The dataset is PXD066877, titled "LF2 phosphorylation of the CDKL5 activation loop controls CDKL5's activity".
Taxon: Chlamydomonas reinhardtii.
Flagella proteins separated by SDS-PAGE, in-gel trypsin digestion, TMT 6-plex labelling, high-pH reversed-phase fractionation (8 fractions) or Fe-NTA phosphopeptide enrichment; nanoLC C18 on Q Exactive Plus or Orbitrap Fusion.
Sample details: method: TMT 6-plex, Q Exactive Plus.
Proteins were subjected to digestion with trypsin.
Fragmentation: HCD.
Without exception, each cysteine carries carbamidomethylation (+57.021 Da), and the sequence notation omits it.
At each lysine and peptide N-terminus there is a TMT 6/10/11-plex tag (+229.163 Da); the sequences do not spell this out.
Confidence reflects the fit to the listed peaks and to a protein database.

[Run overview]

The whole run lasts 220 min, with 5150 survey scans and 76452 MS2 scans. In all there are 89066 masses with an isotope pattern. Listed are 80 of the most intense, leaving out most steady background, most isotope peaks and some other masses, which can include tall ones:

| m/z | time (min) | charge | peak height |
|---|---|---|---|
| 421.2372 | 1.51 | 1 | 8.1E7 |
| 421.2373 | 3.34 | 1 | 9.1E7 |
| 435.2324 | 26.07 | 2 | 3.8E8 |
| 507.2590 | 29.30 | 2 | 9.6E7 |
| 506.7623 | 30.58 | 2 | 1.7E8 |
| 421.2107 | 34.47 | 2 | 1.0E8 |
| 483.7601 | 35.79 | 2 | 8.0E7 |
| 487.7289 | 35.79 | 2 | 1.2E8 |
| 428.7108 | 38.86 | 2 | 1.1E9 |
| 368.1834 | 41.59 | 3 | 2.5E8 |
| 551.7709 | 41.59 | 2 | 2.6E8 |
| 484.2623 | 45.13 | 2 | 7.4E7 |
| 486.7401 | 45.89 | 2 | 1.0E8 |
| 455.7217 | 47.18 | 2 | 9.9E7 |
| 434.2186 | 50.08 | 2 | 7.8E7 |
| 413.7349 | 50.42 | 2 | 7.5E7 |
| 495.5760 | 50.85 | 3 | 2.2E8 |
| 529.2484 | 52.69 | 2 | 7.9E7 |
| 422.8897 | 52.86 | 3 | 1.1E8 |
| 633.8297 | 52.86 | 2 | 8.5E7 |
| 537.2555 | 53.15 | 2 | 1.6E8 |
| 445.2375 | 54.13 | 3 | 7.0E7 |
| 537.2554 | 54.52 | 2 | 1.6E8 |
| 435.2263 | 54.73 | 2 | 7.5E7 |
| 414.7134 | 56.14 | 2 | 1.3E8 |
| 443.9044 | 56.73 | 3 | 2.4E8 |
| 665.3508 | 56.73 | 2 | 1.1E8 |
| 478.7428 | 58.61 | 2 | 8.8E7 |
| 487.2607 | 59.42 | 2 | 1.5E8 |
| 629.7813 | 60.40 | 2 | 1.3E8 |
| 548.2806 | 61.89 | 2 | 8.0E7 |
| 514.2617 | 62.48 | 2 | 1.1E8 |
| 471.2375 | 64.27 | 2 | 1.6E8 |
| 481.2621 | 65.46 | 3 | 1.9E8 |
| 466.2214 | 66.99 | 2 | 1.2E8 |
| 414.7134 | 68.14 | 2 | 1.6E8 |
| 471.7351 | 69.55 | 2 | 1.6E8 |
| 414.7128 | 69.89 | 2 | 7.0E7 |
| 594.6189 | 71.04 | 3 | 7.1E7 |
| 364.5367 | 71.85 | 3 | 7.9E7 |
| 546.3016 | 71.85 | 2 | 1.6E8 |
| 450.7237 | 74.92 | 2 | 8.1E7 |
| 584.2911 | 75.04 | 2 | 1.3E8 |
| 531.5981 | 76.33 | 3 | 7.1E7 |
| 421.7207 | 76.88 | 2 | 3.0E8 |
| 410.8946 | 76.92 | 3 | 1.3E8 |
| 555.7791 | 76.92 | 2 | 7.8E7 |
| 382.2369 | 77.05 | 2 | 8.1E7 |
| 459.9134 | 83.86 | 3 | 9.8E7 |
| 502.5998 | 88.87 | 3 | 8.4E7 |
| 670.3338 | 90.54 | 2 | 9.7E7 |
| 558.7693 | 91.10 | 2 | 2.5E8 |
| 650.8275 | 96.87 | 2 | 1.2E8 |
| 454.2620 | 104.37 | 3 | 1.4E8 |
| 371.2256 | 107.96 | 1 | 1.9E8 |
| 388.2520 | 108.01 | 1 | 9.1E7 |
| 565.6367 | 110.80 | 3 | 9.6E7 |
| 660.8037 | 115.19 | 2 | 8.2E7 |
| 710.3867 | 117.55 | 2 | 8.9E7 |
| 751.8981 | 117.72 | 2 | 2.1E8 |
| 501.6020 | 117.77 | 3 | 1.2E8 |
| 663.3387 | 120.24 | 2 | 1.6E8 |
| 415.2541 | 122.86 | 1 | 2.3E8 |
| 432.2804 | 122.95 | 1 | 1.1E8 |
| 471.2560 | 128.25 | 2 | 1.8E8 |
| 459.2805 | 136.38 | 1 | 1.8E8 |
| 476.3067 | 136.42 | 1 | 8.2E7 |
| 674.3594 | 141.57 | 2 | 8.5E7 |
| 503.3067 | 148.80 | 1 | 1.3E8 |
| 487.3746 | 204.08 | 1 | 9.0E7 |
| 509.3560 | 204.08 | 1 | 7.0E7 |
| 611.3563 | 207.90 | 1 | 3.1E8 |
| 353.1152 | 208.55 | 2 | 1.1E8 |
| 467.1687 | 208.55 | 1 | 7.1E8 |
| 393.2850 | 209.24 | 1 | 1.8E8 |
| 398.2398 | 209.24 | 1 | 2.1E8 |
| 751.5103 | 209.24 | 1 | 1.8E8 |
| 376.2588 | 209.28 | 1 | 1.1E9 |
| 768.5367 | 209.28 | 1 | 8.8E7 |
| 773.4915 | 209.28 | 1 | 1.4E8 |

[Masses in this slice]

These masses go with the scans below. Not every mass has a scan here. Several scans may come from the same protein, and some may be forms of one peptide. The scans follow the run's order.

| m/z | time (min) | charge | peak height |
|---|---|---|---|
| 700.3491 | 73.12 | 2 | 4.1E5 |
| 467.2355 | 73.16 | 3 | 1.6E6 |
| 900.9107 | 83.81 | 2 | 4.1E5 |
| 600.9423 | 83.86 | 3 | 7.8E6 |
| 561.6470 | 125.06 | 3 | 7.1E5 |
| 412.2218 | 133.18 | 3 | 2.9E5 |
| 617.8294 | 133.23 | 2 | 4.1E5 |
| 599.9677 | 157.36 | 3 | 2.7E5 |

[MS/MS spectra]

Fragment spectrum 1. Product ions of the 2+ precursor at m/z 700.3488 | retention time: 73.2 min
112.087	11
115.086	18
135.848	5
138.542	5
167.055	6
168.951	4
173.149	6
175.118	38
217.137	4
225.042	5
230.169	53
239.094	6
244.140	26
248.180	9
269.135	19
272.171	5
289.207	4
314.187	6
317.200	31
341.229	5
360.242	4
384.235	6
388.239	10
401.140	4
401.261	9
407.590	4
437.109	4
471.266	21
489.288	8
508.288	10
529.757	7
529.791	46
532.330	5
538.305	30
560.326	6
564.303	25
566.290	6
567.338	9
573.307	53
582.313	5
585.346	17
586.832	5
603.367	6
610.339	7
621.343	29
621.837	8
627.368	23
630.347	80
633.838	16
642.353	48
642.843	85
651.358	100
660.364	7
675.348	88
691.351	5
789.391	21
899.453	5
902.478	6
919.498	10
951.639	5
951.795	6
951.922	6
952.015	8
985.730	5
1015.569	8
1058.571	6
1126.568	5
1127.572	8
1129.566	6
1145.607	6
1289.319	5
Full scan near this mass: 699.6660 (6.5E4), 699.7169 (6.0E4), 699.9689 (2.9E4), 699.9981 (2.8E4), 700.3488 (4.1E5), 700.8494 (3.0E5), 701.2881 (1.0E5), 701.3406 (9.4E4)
Peak assignments: y_1 +R (175.118); b_1 +S (317.200); b_2 +A (388.239); b_3 +T (489.288); b_4 +A (560.326); b_5 +D (675.348); b_7 +GG (789.391); b_8 +L (902.478); b_9 +R (1058.571); b_9(2+) (529.791); y_2-H3PO4 (244.140); y_6-H3PO4 (627.368); y_6-H3PO4(2+) (314.187); b_10-H3PO4(2+) (564.303); a_1 (289.207); a_2 (360.242); a_4 (532.330); p-H3PO4(2+) (651.358); p-H2O(2+) (691.351); GGLR internal (384.235); imm. R-NH3 (112.087); tag ion (230.169)
Match: SATADGGLRS[+79.9663]R (near certain, 99%)

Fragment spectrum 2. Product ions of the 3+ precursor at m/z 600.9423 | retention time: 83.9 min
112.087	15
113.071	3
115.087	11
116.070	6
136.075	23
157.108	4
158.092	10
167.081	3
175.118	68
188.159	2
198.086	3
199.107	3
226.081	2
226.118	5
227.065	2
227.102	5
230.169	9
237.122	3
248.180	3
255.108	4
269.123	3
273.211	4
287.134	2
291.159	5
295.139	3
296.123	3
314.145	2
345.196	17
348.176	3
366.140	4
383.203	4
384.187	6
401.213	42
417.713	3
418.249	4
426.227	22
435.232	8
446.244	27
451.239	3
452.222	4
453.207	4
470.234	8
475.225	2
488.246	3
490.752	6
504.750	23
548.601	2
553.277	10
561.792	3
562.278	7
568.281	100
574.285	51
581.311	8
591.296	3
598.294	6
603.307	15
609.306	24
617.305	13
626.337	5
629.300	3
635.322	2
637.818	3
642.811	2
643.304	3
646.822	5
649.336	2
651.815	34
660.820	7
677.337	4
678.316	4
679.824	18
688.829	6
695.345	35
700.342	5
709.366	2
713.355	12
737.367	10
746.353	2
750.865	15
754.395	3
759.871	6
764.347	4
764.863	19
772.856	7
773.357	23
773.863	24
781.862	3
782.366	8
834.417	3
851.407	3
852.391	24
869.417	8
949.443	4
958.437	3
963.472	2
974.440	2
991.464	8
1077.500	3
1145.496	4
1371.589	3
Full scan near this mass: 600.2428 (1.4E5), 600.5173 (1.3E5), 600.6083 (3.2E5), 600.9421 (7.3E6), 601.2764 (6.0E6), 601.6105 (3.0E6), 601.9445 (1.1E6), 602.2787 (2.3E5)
Peak assignments: y_1 +R (175.118); y_3 +PE (401.213); b_1 +D (345.196); b_2 +T (446.244); b_3 +Y (609.306); b_4 +Q (737.367); b_5 +D (852.391); b_6(2+) +R (504.750); b_7(2+) +P (553.277); b_8(2+) +Q (617.305); y_1-H2O (157.108); y_1-NH3 (158.092); y_2-NH3 (287.134); y_3-H2O (383.203); y_3-NH3 (384.187); y_4-H3PO4 (470.234); y_5-H3PO4 (598.294); y_6-H3PO4 (695.345); y_6-H3PO4(2+) (348.176); y_7-H3PO4(2+) (426.227); y_10-H3PO4(2+) (629.300); y_11-H3PO4(2+) (679.824); b_3-H2O (591.296); b_6-NH3 (991.464); b_9-H3PO4(2+) (651.815); b_10-H3PO4(2+) (700.342); b_11-H3PO4(2+) (764.863); a_2 (418.249); a_3 (581.311); a_4 (709.366); p-H3PO4(3+) (568.281); PE-CO internal (199.107); PQ internal (226.118); PE internal (227.102); imm. R-NH3 (112.087); imm. Y (136.075); tag ion (230.169)
Match: DTYQDRPQS[+79.9663]PER (near certain, 99%)

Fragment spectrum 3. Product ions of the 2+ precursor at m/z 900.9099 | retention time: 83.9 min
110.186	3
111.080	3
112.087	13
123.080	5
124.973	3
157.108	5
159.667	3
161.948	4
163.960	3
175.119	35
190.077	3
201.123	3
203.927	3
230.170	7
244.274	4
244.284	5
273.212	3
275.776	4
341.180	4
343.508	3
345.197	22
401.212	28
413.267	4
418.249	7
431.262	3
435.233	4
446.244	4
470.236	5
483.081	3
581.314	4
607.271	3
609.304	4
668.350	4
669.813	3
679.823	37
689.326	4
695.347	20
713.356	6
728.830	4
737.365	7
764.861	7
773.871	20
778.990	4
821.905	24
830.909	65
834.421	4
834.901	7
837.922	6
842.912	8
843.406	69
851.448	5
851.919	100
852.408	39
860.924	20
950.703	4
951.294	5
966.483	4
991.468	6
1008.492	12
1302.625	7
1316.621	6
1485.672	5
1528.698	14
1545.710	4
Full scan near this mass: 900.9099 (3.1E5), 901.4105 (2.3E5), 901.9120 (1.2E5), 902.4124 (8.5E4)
The same neutral mass as scan 2, at another charge and at about the same time. The peaks in common include scan 2's b_1, b_2, b_3, b_4, y_1 and y_3.
Peak assignments: y_1 +R (175.119); y_3 +PE (401.212); b_1 +D (345.197); b_2 +T (446.244); b_3 +Y (609.304); b_4 +Q (737.365); b_6 +DR (1008.492); y_1-H2O (157.108); y_4-H3PO4 (470.236); y_6-H3PO4 (695.347); y_7-H3PO4 (851.448); y_11-H3PO4(2+) (679.823); b_6-NH3 (991.468); b_9-H3PO4 (1302.625); b_11-H3PO4(2+) (764.861); a_2 (418.249); a_3 (581.314); p-H3PO4(2+) (851.919); imm. R-NH3 (112.087); tag ion (230.170)
Match: DTYQDRPQS[+79.9663]PER (near certain, 99%)

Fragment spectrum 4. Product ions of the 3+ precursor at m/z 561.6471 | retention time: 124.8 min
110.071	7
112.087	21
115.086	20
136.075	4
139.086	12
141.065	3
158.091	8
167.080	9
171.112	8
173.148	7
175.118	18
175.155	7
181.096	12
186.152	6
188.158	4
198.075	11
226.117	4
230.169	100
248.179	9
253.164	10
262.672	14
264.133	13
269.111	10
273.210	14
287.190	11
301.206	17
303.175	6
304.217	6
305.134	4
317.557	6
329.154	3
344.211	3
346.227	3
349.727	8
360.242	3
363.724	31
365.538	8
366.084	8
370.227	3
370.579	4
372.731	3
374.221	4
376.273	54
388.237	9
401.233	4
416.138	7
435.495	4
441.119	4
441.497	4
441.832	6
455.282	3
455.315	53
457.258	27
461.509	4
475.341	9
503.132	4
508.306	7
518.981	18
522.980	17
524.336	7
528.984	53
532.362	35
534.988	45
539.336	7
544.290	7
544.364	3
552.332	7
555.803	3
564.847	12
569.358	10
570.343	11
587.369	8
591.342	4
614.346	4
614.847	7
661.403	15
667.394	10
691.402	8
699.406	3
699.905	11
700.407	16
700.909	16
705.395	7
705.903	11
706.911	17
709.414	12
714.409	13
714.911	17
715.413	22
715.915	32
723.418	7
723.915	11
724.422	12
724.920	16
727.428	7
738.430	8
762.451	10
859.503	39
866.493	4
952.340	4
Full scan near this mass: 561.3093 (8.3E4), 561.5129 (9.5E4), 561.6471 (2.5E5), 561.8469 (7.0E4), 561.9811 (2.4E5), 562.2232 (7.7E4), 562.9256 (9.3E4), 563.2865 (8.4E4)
Peak assignments: y_1 +K (376.273); y_2 +V (475.341); y_3 +G (532.362); y_4 +E (661.403); y_5 +T (762.451); y_6 +P (859.503); y_7(2+) +R (508.306); y_8(2+) +L (564.847); b_1 +A (301.206); b_2 +S (388.237); b_2-H2O (370.227); b_3-H3PO4 (457.258); b_4-H3PO4 (570.343); b_5-H3PO4(2+) (363.724); b_9-H3PO4(2+) (555.803); a_1 (273.210); a_2 (360.242); p-H3PO4(3+) (528.984); imm. R-NH3 (112.087); tag ion (230.169)
Match: ASS[+79.9663]LRPTEGVK (very likely, 95%)

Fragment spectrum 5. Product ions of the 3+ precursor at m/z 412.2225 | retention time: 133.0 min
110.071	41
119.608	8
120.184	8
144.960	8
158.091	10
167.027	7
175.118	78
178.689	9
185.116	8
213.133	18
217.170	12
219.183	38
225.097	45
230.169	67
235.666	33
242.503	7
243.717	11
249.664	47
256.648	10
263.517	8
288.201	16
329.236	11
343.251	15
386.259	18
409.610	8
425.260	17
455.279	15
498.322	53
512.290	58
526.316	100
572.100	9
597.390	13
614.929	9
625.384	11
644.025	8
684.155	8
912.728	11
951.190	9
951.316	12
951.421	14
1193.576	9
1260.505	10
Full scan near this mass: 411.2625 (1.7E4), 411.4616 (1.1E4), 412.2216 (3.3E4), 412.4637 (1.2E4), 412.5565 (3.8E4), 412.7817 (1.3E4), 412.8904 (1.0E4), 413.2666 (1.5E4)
Peak assignments: y_1 +R (175.118); y_2 +L (288.201); y_3 +H (425.260); y_3(2+) (213.133); y_4 +S (512.290); y_4(2+) (256.648); b_1 +V (329.236); b_2 +G (386.259); y_1-NH3 (158.091); b_3-H3PO4 (455.279); b_4-H3PO4 (526.316); b_5-H3PO4 (625.384); SH internal (225.097); imm. H (110.071); tag ion (230.169)
Match: VGS[+79.9663]AVSHLR (near certain, 99%)

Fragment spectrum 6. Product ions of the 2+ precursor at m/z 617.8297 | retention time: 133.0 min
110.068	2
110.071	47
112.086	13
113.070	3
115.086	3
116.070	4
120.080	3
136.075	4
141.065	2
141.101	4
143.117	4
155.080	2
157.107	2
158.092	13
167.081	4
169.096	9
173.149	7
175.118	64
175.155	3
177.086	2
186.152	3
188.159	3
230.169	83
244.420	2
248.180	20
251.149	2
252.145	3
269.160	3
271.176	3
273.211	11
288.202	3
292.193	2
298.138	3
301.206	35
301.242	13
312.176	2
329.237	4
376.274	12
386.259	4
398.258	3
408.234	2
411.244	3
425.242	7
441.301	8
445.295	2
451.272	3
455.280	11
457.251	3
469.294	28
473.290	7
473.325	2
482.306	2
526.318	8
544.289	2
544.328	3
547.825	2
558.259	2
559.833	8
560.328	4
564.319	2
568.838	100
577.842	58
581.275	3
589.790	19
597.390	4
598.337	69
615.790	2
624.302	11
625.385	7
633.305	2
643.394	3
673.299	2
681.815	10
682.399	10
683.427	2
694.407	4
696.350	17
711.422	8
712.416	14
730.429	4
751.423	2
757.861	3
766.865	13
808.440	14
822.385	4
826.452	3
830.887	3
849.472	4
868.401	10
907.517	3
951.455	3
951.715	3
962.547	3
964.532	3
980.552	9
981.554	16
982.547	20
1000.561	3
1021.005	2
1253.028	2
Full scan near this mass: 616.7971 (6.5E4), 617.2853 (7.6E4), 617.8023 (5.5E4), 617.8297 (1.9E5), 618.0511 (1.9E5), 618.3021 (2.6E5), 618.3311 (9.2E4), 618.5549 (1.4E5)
Same neutral mass as scan 5, at another charge and at about the same time. A modification may sit on another residue here, which would move the fragments between the two sites. Shared peaks include that scan's b_1, b_2, y_1 and y_2.
Peak assignments: y_1 +R (175.118); y_2 +L (288.202); b_1 +V (329.237); b_2 +G (386.259); b_3 +S (473.290); b_4 +A (544.328); b_5 +V (643.394); y_1-H2O (157.107); y_1-NH3 (158.092); y_2-NH3 (271.176); y_3-NH3 (408.234); y_7-H3PO4 (751.423); y_8-H3PO4 (808.440); b_3-H2O (455.280); b_4-H2O (526.318); b_5-H2O (625.385); b_6-H3PO4 (712.416); b_7-H3PO4 (849.472); b_7-H3PO4(2+) (425.242); a_1 (301.242); a_3 (445.295); p-H3PO4(2+) (568.838); imm. H (110.071); imm. R-NH3 (112.086); tag ion (230.169)
Match: VGSAVS[+79.9663]HLR (toss-up, 60%) / VGS[+79.9663]AVSHLR (long shot, 35%)
Same sequence; the site is what is uncertain.

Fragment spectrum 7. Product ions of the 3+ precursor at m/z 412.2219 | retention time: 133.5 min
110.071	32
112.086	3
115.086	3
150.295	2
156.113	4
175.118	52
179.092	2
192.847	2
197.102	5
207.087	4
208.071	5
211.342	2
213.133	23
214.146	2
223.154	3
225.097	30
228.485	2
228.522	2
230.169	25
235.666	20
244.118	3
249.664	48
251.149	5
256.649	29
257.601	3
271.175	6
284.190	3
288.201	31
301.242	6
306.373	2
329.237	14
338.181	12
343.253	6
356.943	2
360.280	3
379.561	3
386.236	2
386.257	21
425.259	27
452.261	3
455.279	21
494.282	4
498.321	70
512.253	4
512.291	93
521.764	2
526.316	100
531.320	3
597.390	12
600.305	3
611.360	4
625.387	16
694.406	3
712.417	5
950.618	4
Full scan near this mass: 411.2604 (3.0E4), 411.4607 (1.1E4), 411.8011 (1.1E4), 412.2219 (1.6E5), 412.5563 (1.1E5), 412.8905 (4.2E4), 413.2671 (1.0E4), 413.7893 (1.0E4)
The same precursor as scan 5. Recurring here: that scan's b_1, b_2, y_1, y_2, y_3, y_3(2+), y_4 and y_4(2+).
Peak assignments: y_1 +R (175.118); y_2 +L (288.201); y_3 +H (425.259); y_3(2+) (213.133); y_4 +S (512.291); y_4(2+) (256.649); y_5 +V (611.360); b_1 +V (329.237); b_2 +G (386.257); y_2-NH3 (271.175); y_4-H2O (494.282); b_3-H3PO4 (455.279); b_4-H3PO4 (526.316); b_5-H3PO4 (625.387); b_6-H3PO4 (712.417); b_8-H2O(2+) (521.764); a_1 (301.242); p-H3PO4(3+) (379.561); SH-CO internal (197.102); SH-H2O internal (207.087); HL-CO internal (223.154); SH internal (225.097); HL internal (251.149); SHL internal (338.181); imm. H (110.071); imm. R-NH3 (112.086); tag ion (230.169)
Match: VGS[+79.9663]AVSHLR (near certain, 99%)

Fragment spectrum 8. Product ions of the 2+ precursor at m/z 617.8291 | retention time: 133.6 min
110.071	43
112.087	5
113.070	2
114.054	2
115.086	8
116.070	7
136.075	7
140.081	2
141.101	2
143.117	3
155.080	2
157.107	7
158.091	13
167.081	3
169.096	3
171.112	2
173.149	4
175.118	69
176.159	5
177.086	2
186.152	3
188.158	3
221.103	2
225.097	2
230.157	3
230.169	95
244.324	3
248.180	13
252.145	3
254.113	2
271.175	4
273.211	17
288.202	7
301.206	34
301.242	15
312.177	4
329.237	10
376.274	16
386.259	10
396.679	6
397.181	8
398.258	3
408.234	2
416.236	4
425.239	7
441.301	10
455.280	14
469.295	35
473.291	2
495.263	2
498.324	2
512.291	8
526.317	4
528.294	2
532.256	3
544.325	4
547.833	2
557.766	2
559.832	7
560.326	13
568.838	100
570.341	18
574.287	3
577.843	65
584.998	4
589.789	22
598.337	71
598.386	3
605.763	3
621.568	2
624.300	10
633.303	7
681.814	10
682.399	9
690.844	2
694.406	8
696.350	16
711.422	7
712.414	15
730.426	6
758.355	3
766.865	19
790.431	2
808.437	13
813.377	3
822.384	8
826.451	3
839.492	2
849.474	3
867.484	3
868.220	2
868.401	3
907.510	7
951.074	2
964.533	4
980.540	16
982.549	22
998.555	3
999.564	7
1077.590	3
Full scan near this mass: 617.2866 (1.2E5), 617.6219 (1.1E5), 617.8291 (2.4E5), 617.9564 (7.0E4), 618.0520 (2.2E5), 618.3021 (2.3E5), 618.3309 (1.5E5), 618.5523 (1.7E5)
Same neutral mass as scan 7, in a different charge state and at about the same time. Recurring here: that scan's b_1, b_2, y_1, y_2 and y_4.
Peak assignments: y_1 +R (175.118); y_2 +L (288.202); y_4 +SH (512.291); y_6 +AV (682.399); b_1 +V (329.237); b_2 +G (386.259); y_1-H2O (157.107); y_1-NH3 (158.091); y_2-NH3 (271.175); y_3-NH3 (408.234); y_4-NH3 (495.263); y_8-H3PO4 (808.437); b_3-H3PO4 (455.280); b_4-H3PO4 (526.317); b_6-H3PO4 (712.414); b_7-H3PO4 (849.474); b_7-H3PO4(2+) (425.239); a_1 (301.242); p-H3PO4(2+) (568.838); imm. H (110.071); imm. R-NH3 (112.087); tag ion (230.169)
Match: VGS[+79.9663]AVSHLR (near certain, 99%)

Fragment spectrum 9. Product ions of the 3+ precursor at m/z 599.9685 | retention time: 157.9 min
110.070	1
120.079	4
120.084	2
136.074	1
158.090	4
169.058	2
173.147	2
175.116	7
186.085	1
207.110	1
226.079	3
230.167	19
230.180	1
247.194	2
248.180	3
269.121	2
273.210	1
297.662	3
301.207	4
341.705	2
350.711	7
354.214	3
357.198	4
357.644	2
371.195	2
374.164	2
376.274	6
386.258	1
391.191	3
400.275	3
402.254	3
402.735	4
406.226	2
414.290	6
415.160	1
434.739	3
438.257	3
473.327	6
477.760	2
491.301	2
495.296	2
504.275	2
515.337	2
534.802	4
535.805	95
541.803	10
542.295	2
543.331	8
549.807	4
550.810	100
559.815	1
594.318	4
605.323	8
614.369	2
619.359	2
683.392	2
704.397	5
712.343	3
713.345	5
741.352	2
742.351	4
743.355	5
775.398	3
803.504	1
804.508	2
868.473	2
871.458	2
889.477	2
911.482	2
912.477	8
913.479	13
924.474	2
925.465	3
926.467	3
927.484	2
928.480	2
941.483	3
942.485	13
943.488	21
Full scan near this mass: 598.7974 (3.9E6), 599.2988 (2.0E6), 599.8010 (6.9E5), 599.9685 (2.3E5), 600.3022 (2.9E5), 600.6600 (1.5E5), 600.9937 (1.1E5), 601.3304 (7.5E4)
Peak assignments: y_1 +R (175.116); y_3 +SE (391.191); y_4 +L (504.275); y_5 +T (605.323); y_6 +V (704.397); y_8 +GQ (889.477); b_1 +A (301.207); b_2 +L (414.290); b_3 +E (543.331); b_4 +A (614.369); y_1-NH3 (158.090); y_3-NH3 (374.164); y_8-H2O (871.458); b_5-H3PO4 (683.392); b_7-H3PO4 (868.473); a_1 (273.210); a_3 (515.337); tag ion (230.167)
Match: ALEAS[+79.9663]QGQVTLSER (very likely, 90%)

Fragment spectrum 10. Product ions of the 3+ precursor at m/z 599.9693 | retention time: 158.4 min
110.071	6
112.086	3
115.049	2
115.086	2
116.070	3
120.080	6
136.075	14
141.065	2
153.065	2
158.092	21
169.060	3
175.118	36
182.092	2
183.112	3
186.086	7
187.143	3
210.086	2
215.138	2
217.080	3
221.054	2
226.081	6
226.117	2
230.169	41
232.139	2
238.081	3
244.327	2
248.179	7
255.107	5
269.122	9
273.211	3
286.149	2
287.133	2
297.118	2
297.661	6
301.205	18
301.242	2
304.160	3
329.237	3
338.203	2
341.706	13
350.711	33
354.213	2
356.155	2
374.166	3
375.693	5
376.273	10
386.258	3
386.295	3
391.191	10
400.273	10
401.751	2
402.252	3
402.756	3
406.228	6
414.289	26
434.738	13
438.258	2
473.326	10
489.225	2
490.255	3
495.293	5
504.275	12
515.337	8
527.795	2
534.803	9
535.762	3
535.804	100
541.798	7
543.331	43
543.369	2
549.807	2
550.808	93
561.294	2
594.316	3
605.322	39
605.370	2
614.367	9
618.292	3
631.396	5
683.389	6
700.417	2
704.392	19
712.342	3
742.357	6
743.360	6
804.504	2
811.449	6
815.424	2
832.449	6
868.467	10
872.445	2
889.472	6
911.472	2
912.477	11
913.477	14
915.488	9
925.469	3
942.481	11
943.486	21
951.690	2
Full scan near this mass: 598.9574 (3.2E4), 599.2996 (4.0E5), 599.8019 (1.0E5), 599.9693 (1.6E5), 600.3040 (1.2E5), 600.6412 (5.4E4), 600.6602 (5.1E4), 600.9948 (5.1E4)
Same precursor as scan 9. Recurring here: that scan's b_3, b_4, y_1, y_3, y_4, y_5, y_6 and y_8.
Peak assignments: y_1 +R (175.118); y_2 +E (304.160); y_3 +S (391.191); y_4 +L (504.275); y_5 +T (605.322); y_6 +V (704.392); y_7 +Q (832.449); y_8 +G (889.472); b_1 +A (301.205); b_2 +L (414.289); b_3 +E (543.331); b_4 +A (614.367); y_1-NH3 (158.092); y_2-H2O (286.149); y_2-NH3 (287.133); y_3-NH3 (374.166); y_7-NH3 (815.424); y_8-NH3 (872.445); b_5-H3PO4 (683.389); b_6-H3PO4 (811.449); b_7-H3PO4 (868.467); a_1 (273.211); a_2 (386.295); a_3 (515.337); imm. R-NH3 (112.086); tag ion (230.169)
Match: ALEAS[+79.9663]QGQVTLSER (near certain, 99%)

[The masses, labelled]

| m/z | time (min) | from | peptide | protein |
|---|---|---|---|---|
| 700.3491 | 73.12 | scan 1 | SATADGGLRS[+79.9663]R | EF-hand domain-containing protein (A0A2K3D6K7) |
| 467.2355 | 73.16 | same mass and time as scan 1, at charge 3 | SATADGGLRS[+79.9663]R | EF-hand domain-containing protein (A0A2K3D6K7) |
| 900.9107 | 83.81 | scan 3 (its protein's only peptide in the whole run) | DTYQDRPQS[+79.9663]PER | Eukaryotic translation initiation factor 2A (A0A2K3DHP9) (rests on one peptide) |
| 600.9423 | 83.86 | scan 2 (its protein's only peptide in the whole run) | DTYQDRPQS[+79.9663]PER | Eukaryotic translation initiation factor 2A (A0A2K3DHP9) (rests on one peptide) |
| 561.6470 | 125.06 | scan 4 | ASS[+79.9663]LRPTEGVK | EF-hand domain-containing protein (A0A2K3D6K7) |
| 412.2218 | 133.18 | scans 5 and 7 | VGS[+79.9663]AVSHLR | EF-hand domain-containing protein (A0A2K3D6K7) |
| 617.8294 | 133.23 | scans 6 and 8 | VGS[+79.9663]AVSHLR | EF-hand domain-containing protein (A0A2K3D6K7) |
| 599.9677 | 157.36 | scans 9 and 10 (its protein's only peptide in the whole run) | ALEAS[+79.9663]QGQVTLSER | KAP (rests on one peptide) |

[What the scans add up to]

- Scans 1, 4, 5, 6, 7 and 8: 3 peptides of EF-hand domain-containing protein (CHLRE_12g545500v5, A0A2K3D6K7). These scans cover residues 308-318 and 1624-1643 of its 1651 residues.